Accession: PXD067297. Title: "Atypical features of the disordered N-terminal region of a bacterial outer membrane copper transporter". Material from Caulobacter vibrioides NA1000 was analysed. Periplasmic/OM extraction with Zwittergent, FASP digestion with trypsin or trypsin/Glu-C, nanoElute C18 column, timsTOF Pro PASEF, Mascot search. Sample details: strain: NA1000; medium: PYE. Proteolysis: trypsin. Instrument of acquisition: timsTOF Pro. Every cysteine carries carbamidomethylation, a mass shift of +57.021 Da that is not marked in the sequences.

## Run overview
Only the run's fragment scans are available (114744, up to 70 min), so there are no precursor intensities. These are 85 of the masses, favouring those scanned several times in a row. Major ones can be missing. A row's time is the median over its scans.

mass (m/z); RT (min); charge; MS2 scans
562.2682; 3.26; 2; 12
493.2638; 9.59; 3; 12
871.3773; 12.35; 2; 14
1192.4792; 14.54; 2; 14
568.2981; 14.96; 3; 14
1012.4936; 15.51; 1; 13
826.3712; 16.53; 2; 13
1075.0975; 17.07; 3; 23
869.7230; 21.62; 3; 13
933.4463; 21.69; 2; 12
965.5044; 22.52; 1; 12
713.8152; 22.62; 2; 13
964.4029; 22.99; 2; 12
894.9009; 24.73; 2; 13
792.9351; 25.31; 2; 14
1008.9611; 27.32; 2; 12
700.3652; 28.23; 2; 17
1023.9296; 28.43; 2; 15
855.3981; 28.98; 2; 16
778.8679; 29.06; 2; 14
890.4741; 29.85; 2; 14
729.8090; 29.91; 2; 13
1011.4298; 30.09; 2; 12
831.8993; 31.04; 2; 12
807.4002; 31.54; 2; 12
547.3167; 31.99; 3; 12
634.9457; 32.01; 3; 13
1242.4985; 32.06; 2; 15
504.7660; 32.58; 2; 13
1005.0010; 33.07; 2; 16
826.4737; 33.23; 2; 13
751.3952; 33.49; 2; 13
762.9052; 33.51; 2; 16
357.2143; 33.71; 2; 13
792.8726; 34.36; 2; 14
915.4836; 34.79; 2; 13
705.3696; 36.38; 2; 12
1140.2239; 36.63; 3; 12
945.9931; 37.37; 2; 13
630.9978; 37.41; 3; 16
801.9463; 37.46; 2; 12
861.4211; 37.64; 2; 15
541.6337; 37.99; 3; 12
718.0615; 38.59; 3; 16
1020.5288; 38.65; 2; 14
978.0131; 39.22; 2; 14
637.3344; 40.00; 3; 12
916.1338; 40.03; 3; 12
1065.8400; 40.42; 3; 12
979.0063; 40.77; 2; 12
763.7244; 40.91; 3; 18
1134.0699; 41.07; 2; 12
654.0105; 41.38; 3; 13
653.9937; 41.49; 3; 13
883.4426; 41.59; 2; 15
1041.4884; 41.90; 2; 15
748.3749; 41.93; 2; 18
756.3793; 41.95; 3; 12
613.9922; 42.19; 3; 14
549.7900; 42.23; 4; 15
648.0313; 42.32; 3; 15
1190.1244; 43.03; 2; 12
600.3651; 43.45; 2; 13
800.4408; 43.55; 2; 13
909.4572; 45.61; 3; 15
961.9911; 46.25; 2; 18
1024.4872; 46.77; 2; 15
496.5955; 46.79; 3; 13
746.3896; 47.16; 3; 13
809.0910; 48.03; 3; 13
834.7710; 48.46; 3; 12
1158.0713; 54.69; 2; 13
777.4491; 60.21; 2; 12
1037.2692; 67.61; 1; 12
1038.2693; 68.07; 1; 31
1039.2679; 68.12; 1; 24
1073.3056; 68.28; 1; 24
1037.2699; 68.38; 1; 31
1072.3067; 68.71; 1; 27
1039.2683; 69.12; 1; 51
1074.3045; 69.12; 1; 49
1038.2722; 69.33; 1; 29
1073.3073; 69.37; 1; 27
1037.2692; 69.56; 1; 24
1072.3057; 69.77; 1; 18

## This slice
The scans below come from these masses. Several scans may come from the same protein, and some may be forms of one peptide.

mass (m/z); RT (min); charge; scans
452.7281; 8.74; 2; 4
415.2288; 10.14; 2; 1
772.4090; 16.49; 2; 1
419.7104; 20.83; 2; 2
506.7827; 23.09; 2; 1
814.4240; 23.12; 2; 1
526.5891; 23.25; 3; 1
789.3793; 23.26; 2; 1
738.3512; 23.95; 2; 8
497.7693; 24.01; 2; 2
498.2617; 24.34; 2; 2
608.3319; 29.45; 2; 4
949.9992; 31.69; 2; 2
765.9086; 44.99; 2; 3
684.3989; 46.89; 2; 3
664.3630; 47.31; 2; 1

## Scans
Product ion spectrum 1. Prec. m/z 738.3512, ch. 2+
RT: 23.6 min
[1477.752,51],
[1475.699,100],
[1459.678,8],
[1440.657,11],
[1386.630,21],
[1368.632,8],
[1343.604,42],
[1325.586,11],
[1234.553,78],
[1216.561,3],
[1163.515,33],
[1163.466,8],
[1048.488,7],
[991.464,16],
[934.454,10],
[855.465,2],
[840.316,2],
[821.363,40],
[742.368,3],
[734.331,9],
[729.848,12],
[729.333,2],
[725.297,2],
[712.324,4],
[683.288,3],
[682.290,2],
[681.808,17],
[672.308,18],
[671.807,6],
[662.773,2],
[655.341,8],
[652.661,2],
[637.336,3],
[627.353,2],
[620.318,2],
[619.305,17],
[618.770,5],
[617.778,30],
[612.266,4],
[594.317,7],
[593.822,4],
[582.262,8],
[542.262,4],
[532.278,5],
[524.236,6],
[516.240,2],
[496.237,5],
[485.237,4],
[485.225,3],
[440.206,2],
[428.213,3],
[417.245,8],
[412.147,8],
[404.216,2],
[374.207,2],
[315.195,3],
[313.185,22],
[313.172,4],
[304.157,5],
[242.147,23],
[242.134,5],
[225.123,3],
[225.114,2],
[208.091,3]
Peptide: no peptide assigned
A peptide near this m/z would explain some peaks: IQANGGLSDSDIER [z=2] - b3 313.185, y3 417.245, y5 619.305, y6 734.331, y7 821.363, y8 934.454, y9 991.464, y10 1048.488

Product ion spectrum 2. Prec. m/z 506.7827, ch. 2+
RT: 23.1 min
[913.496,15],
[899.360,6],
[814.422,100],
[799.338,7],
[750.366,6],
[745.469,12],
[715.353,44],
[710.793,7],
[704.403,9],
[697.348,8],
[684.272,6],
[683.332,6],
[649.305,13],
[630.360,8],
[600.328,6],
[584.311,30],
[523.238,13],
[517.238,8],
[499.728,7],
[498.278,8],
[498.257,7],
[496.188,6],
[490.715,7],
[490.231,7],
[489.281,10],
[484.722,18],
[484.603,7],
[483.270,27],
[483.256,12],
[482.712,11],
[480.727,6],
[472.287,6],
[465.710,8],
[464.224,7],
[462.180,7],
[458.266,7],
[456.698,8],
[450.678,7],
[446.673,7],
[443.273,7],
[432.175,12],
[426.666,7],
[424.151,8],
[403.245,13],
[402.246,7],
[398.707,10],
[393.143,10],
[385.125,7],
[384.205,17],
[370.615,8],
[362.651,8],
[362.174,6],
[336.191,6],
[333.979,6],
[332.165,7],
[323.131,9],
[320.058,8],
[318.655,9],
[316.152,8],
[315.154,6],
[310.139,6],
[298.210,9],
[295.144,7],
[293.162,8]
Peptide: VVVMTPGPGR (99%)
Interpreted peaks:
m/z 298.210: b3
m/z 332.165: internal-VMT
m/z 398.707: y8-H2O 2+
m/z 483.270: y5
m/z 498.278: precursor-NH3 2+
m/z 584.311: y6
m/z 697.348: y7-H2O
m/z 715.353: y7
m/z 814.422: y8
m/z 913.496: y9

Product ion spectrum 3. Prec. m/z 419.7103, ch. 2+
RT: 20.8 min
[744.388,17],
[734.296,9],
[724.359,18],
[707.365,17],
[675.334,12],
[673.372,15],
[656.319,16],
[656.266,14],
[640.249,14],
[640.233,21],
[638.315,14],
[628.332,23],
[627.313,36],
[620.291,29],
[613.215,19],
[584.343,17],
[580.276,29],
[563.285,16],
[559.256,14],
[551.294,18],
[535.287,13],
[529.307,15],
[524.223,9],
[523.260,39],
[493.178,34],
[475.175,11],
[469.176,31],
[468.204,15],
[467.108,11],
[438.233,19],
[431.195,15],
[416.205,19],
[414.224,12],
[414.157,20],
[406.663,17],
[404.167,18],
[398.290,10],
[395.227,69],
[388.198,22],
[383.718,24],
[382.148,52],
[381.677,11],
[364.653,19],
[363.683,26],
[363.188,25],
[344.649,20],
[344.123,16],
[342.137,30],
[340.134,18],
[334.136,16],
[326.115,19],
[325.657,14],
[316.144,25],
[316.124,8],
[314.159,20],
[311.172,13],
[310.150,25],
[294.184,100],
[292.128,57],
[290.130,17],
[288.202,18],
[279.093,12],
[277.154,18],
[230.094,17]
Peptide: NPTMTFK (90%)
Interpreted peaks:
m/z 277.154: y2-NH3
m/z 294.184: y2
m/z 314.159: y5 2+
m/z 395.227: y3
m/z 627.313: y5
m/z 724.359: y6

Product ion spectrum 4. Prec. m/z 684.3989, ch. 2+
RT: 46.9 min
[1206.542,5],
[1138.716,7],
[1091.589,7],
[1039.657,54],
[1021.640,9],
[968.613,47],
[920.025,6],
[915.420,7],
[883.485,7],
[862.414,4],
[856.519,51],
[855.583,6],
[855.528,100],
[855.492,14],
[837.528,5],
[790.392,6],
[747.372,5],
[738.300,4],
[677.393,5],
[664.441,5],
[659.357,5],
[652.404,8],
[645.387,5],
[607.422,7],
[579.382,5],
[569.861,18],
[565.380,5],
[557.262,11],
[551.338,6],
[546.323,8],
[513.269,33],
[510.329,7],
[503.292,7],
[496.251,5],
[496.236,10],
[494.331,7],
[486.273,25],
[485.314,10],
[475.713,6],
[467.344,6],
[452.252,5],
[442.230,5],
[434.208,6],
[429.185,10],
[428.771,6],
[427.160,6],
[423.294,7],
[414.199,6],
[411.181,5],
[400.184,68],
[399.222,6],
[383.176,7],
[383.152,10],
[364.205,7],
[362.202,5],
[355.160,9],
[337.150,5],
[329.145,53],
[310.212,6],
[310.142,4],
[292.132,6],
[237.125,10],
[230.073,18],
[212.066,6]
Peptide: DNVALPLVLAGTGK (99%)
Interpreted peaks:
m/z 212.066: b2-H2O
m/z 230.073: b2
m/z 310.212: internal-PLV
m/z 329.145: b3
m/z 362.202: y4
m/z 383.152: b4-NH3
m/z 400.184: b4
m/z 423.294: internal-LPLV
m/z 494.331: internal-PLVLA
m/z 496.236: b5-NH3
m/z 513.269: b5
m/z 546.323: y6
m/z 569.861: y12 2+
m/z 645.387: y7
m/z 837.528: y9-H2O
m/z 855.528: y9
m/z 968.613: y10
m/z 1021.640: y11-H2O
m/z 1039.657: y11
m/z 1138.716: y12

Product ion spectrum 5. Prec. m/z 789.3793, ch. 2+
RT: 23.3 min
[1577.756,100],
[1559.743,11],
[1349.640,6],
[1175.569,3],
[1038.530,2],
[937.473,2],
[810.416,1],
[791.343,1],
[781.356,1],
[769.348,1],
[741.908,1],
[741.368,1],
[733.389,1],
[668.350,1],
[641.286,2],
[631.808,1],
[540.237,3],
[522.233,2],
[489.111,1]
Peptide: LDSSHTQTSFAIDR (90%)
Interpreted peaks:
m/z 522.233: b5-H2O
m/z 540.237: b5
m/z 631.808: y11 2+
m/z 641.286: b6
m/z 769.348: b7
m/z 937.473: y8
m/z 1038.530: y9
m/z 1175.569: y10
m/z 1349.640: y12
m/z 1577.756: precursor

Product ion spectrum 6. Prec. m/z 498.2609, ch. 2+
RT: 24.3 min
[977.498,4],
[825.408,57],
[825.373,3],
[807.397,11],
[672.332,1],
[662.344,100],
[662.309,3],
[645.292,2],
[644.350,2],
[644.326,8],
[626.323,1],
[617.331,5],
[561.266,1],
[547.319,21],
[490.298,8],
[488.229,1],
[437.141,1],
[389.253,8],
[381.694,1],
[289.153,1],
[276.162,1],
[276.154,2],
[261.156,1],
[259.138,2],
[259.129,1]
Peptide: GLYN[+0.9840]GTLTR (99%)
Interpreted peaks:
m/z 259.138: y2-NH3
m/z 389.253: y3
m/z 490.298: y4
m/z 547.319: y5
m/z 662.344: y6
m/z 807.397: y7-H2O
m/z 825.408: y7

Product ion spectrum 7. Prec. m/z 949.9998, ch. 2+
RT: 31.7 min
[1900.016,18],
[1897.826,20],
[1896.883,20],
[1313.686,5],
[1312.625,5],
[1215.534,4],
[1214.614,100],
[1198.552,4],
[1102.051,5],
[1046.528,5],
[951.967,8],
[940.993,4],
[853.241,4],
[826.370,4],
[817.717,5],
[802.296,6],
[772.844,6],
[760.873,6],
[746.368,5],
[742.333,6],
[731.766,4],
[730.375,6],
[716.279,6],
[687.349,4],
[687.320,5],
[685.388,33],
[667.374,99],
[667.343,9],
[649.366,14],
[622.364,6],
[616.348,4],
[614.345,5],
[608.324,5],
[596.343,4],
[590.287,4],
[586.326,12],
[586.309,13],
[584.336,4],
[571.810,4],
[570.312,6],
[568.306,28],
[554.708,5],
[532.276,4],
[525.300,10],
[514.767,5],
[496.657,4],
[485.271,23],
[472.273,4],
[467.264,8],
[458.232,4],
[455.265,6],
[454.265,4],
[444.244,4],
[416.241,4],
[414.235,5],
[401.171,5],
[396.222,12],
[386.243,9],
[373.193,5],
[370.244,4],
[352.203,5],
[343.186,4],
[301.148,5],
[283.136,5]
Peptide: SALAAATVPAAASAQSINER (90%)
Interpreted peaks:
m/z 386.243: a5
m/z 396.222: b5-H2O
m/z 401.171: y3-NH3
m/z 414.235: b5
m/z 467.264: b6-H2O
m/z 485.271: b6
m/z 514.767: y10-H2O 2+
m/z 568.306: b7-H2O
m/z 586.326: b7
m/z 667.374: b8-H2O
m/z 685.388: b8
m/z 746.368: y6
m/z 940.993: precursor-H2O 2+
m/z 1046.528: y10
m/z 1214.614: y12
m/z 1313.686: y13

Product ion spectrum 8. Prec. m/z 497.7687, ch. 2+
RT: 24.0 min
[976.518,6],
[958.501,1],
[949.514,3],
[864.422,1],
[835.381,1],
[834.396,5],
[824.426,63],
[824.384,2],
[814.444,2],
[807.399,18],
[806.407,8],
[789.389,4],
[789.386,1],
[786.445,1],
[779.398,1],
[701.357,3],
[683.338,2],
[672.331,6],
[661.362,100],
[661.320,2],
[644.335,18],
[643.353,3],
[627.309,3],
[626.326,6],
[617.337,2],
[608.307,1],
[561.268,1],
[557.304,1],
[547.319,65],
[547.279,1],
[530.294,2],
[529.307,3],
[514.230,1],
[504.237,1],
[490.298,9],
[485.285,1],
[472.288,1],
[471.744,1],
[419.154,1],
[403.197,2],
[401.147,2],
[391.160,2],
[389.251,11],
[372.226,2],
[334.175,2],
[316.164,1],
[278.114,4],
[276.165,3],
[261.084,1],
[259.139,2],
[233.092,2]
Against scan 6, this peptide measures about 0.98 Da lighter. Shared peaks include scan 6's y3, y4 and y5. Moved by the same mass: that scan's y6 to 661.362, y7 to 824.426.
Peptide: GLYNGTLTR (99%)
Interpreted peaks:
m/z 259.139: y2-NH3
m/z 276.165: y2
m/z 278.114: internal-YN
m/z 316.164: b3-H2O
m/z 334.175: b3
m/z 372.226: y3-NH3
m/z 389.251: y3
m/z 472.288: y4-H2O
m/z 490.298: y4
m/z 529.307: y5-H2O
m/z 530.294: y5-NH3
m/z 547.319: y5
m/z 643.353: y6-H2O
m/z 644.335: y6-NH3
m/z 661.362: y6
m/z 701.357: b7-H2O
m/z 806.407: y7-H2O
m/z 807.399: y7-NH3
m/z 824.426: y7

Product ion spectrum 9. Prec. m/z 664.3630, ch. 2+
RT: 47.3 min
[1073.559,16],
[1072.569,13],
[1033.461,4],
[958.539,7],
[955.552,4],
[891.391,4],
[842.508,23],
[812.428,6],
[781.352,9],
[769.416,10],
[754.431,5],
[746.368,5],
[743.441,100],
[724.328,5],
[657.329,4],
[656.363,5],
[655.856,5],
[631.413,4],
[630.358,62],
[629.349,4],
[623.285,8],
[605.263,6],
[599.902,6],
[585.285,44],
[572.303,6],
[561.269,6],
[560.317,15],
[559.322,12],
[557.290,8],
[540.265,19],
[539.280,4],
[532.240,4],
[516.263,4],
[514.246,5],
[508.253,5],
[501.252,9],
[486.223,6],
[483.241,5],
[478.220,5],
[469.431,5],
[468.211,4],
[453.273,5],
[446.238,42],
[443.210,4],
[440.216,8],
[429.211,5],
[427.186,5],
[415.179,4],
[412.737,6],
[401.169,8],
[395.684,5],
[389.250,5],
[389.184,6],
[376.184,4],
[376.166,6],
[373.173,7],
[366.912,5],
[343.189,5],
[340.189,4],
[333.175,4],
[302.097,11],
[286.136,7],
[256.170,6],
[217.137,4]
Peptide: ALADDVLALAAER (99%)
Interpreted peaks:
m/z 256.170: b3
m/z 302.097: internal-ADD
m/z 401.169: internal-ADDV
m/z 429.211: y4-NH3
m/z 446.238: y4
m/z 468.211: b5-H2O
m/z 486.223: b5
m/z 559.322: y5
m/z 572.303: y11 2+
m/z 585.285: b6
m/z 630.358: y6
m/z 655.856: precursor-NH3 2+
m/z 656.363: precursor-NH3 2+ isotope
m/z 743.441: y7
m/z 769.416: b8
m/z 842.508: y8
m/z 1072.569: y10

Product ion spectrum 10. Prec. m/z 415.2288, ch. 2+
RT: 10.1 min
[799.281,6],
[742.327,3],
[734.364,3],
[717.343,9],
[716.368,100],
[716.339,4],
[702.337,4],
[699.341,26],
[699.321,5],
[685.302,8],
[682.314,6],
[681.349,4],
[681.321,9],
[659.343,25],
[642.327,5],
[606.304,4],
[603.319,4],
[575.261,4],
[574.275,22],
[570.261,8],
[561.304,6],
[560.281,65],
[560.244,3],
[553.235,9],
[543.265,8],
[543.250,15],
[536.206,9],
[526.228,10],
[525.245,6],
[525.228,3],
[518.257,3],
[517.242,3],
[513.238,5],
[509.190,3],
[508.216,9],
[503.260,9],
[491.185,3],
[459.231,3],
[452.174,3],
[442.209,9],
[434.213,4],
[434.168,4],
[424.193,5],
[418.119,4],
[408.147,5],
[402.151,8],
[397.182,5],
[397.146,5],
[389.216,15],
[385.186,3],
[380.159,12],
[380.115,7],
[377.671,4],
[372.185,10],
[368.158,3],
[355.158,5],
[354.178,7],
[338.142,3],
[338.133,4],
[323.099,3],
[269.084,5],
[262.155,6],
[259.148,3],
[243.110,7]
Peptide: IGVGNNQK (99%)
Interpreted peaks:
m/z 243.110: internal-NQ
m/z 372.185: y3-NH3
m/z 385.186: internal-VGNN
m/z 389.216: y3
m/z 503.260: y4
m/z 543.250: y5-NH3
m/z 560.281: y5
m/z 642.327: y6-NH3
m/z 659.343: y6
m/z 699.341: y7-NH3
m/z 716.368: y7

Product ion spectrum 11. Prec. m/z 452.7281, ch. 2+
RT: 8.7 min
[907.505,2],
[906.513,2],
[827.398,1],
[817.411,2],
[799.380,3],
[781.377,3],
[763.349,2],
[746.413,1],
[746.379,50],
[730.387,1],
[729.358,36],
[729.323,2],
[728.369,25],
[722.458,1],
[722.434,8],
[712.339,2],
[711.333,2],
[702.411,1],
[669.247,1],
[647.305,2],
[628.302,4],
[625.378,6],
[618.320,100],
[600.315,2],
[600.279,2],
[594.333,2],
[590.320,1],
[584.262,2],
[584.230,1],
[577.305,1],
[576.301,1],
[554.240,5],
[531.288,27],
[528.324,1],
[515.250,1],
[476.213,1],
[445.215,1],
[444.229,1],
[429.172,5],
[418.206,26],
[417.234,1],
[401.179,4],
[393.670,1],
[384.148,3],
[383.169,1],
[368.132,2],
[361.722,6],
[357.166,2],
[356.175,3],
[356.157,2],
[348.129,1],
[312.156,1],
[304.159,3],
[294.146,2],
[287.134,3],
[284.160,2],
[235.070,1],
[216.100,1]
Peptide: SAQSINER (99%)
Interpreted peaks:
m/z 216.100: internal-QS
m/z 287.134: b3
m/z 304.159: y2
m/z 356.157: b4-H2O
m/z 401.179: y3-NH3
m/z 418.206: y3
m/z 531.288: y4
m/z 584.262: b6-NH3
m/z 600.315: y5-H2O
m/z 618.320: y5
m/z 728.369: y6-H2O
m/z 729.358: y6-NH3
m/z 746.379: y6
m/z 817.411: y7

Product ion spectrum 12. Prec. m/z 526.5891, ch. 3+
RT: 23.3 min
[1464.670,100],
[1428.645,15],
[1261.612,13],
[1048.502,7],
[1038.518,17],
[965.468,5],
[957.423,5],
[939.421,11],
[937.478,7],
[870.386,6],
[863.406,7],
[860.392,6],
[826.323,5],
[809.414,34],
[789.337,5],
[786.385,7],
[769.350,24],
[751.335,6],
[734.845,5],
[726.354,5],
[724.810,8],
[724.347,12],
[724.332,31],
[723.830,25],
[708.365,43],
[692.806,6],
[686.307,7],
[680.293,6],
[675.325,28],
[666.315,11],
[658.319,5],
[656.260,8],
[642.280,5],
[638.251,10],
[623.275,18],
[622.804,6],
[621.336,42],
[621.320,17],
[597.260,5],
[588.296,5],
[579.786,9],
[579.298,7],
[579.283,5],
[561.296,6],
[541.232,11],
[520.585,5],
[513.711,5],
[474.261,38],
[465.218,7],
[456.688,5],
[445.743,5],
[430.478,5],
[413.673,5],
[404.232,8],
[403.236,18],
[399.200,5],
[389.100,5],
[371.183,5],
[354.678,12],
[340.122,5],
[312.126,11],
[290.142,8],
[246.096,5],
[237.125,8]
The same neutral mass as scan 5, in a different charge state and at about the same time. Recurring here: that scan's b7, y8 and y9.
Peptide: LDSSHTQTSFAIDR (99%)
Interpreted peaks:
m/z 290.142: y2
m/z 403.236: y3
m/z 474.261: y4
m/z 520.585: precursor-H2O 3+
m/z 579.283: y10-H2O 2+
m/z 579.786: y10-NH3 2+
m/z 588.296: y10 2+
m/z 621.336: y5
m/z 622.804: y11-H2O 2+
m/z 623.275: b6-H2O
m/z 666.315: y12-H2O 2+
m/z 675.325: y12 2+
m/z 708.365: y6
m/z 723.830: y13-H2O 2+
m/z 724.332: y13-NH3 2+
m/z 751.335: b7-H2O
m/z 769.350: b7
m/z 809.414: y7
m/z 870.386: b8
m/z 937.478: y8
m/z 939.421: b9-H2O
m/z 957.423: b9
m/z 1038.518: y9
m/z 1464.670: y13

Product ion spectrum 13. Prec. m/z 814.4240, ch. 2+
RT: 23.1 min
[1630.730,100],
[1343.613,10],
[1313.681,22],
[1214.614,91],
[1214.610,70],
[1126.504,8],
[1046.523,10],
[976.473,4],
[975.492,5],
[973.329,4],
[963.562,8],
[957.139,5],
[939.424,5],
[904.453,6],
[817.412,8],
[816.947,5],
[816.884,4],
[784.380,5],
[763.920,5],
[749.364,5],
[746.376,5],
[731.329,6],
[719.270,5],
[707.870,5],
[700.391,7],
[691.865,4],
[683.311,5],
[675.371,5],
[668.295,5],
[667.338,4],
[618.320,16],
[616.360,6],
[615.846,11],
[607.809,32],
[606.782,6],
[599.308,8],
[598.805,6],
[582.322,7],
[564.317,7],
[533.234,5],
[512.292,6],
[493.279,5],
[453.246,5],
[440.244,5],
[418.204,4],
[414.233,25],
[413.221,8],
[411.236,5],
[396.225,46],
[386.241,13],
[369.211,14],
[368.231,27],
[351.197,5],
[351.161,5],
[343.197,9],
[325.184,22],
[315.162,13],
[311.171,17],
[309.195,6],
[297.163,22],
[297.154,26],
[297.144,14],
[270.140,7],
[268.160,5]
Against scan 7, the neutral mass is about 271.15 Da lighter. Recurring here: that scan's y6, y10, y12 and y13. Moved by the same mass: that scan's b8 to 414.233 (b5 here).
Peptide: AAATVPAAASAQSINER (99%)
Interpreted peaks:
m/z 297.154: b4-H2O
m/z 311.171: internal-PAAA
m/z 315.162: b4
m/z 343.197: internal-AATV
m/z 369.211: internal-ATVP
m/z 386.241: a5
m/z 396.225: b5-H2O
m/z 414.233: b5
m/z 418.204: y3
m/z 493.279: b6-H2O
m/z 564.317: b7-H2O
m/z 582.322: b7
m/z 598.805: y12-H2O 2+
m/z 599.308: y12-NH3 2+
m/z 607.809: y12 2+
m/z 618.320: y5
m/z 707.870: y14 2+
m/z 746.376: y6
m/z 817.412: y7
m/z 904.453: y8
m/z 975.492: y9
m/z 1046.523: y10
m/z 1214.614: y12
m/z 1313.681: y13

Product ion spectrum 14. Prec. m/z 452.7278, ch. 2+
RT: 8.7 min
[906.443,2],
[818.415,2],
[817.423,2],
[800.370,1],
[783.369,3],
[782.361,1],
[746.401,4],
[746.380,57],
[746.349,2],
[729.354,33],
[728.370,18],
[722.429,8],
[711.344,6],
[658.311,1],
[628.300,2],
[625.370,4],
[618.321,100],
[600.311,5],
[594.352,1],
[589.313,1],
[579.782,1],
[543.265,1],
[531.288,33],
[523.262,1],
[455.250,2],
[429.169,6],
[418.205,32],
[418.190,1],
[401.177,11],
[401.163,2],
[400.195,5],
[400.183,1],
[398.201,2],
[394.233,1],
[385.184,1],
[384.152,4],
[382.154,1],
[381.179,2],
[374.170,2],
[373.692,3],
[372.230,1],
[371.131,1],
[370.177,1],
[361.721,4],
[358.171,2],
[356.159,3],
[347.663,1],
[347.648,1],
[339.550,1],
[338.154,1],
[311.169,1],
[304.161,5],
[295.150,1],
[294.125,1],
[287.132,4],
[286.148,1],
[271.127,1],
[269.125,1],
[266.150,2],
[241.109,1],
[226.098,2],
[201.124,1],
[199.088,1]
The same precursor as scan 11 and at about the same time. Shared peaks include that scan's b3, y2, y3, y4, y5, y6 and y7.
Peptide: SAQSINER (99%)
Interpreted peaks:
m/z 201.124: internal-SI
m/z 266.150: y4 2+
m/z 269.125: b3-H2O
m/z 286.148: y2-H2O
m/z 287.132: b3
m/z 304.161: y2
m/z 356.159: b4-H2O
m/z 373.692: y6 2+
m/z 374.170: b4
m/z 400.195: y3-H2O
m/z 401.177: y3-NH3
m/z 418.205: y3
m/z 531.288: y4
m/z 600.311: y5-H2O
m/z 618.321: y5
m/z 728.370: y6-H2O
m/z 729.354: y6-NH3
m/z 746.380: y6
m/z 817.423: y7

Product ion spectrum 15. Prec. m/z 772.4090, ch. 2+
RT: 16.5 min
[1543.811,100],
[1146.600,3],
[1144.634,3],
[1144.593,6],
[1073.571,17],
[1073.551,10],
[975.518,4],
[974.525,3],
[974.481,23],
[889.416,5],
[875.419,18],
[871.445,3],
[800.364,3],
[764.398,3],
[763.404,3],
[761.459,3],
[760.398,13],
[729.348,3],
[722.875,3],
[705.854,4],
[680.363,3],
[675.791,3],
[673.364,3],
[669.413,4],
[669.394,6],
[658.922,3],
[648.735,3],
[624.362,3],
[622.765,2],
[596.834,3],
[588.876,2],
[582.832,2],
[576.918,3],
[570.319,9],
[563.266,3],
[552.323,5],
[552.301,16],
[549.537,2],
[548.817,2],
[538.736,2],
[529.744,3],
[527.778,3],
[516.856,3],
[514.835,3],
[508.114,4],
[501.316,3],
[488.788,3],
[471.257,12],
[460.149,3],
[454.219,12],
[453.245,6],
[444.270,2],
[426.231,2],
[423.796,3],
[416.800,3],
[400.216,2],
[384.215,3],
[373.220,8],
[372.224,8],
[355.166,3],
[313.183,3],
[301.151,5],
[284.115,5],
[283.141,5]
Peptide: no confident match

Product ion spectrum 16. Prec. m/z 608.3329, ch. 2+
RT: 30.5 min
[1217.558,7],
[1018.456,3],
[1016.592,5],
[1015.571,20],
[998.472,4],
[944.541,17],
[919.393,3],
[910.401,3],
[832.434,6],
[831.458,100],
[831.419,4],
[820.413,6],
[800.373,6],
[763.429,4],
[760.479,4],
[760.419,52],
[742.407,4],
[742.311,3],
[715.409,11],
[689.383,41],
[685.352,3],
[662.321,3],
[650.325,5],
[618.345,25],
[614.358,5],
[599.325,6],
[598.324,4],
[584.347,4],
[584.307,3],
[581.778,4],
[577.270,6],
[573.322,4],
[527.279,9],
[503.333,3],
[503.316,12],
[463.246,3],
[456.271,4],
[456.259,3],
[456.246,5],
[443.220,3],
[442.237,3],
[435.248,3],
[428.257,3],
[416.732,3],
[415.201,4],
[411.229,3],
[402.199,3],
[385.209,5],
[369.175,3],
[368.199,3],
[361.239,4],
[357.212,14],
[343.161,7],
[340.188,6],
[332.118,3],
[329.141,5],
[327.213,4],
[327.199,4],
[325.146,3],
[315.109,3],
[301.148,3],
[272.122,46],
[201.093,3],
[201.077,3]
Peptide: AEALAAADAALTK (99%)
Interpreted peaks:
m/z 272.122: b3
m/z 327.199: internal-ALAA
m/z 357.212: a4
m/z 361.239: y3
m/z 385.209: b4
m/z 456.246: b5
m/z 503.316: y5
m/z 527.279: b6
m/z 598.324: b7
m/z 599.325: precursor-H2O 2+
m/z 618.345: y6
m/z 689.383: y7
m/z 742.407: y8-H2O
m/z 760.419: y8
m/z 831.458: y9
m/z 944.541: y10
m/z 1015.571: y11

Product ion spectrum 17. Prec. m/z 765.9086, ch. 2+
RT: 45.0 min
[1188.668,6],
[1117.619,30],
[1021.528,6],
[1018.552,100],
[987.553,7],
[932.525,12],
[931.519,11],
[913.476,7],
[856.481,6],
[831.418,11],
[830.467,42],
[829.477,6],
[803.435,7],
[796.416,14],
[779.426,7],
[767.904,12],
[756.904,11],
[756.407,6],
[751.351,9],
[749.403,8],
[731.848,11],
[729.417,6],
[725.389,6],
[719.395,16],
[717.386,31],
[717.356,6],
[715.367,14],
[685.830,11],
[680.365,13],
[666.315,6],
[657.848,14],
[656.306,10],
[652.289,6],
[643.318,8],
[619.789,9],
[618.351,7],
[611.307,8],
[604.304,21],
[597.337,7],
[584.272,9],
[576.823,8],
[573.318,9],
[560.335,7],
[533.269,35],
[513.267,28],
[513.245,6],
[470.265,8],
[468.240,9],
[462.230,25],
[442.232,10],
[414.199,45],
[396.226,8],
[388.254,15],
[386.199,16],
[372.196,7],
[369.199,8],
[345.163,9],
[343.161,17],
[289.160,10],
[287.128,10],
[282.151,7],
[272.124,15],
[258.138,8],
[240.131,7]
Peptide: AAAEAVSTLLAAASER (99%)
Interpreted peaks:
m/z 272.124: internal-AAE
m/z 343.161: b4
m/z 414.199: b5
m/z 462.230: y4
m/z 513.267: b6
m/z 533.269: y5
m/z 604.304: y6
m/z 717.386: y7
m/z 756.904: precursor-H2O 2+
m/z 796.416: b9-H2O
m/z 830.467: y8
m/z 931.519: y9
m/z 932.525: y9 isotope
m/z 1018.552: y10
m/z 1117.619: y11

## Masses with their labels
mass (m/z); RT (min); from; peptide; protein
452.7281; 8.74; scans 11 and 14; SAQSINER; Uncharacterized protein (A0A0H3CCU2)
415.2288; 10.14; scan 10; IGVGNNQK; YceI-like domain protein (A0A0H3C990)
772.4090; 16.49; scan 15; unknown; -
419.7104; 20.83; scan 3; NPTMTFK; YceI-like domain protein (A0A0H3C990)
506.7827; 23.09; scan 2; VVVMTPGPGR; malK
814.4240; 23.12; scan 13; AAATVPAAASAQSINER; Uncharacterized protein (A0A0H3CCU2)
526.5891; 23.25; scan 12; LDSSHTQTSFAIDR; YceI-like domain protein (A0A0H3C990)
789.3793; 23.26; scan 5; LDSSHTQTSFAIDR; YceI-like domain protein (A0A0H3C990)
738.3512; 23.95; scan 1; unknown; -
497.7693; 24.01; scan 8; GLYNGTLTR; Uncharacterized protein (A0A0H3CCU2)
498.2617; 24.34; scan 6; GLYN[+0.9840]GTLTR; Uncharacterized protein (A0A0H3CCU2)
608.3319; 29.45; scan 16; AEALAAADAALTK; malK
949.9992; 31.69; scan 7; SALAAATVPAAASAQSINER; Uncharacterized protein (A0A0H3CCU2)
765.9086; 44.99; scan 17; AAAEAVSTLLAAASER; malK
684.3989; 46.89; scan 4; DNVALPLVLAGTGK; malK
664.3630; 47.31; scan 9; ALADDVLALAAER; malK

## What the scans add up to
- Scans 2, 4, 9, 16 and 17: 5 peptides of Maltose/maltodextrin transport ATP-binding protein malK (malK, A0A0H3C9U1). These scans cover residues 88-114, 165-177, 198-207 and 232-247 of its 249 residues.
- Scans 3, 5, 10 and 12: 3 peptides of YceI-like domain protein (CCNA_02203, A0A0H3C990). These scans cover residues 30-43, 103-109 and 145-152 of its 192 residues.
- Scans 6, 7, 8, 11, 13 and 14: 4 peptides of Uncharacterized protein (CCNA_03327, A0A0H3CCU2). These scans cover residues 12-31 and 42-50 of its 121 residues.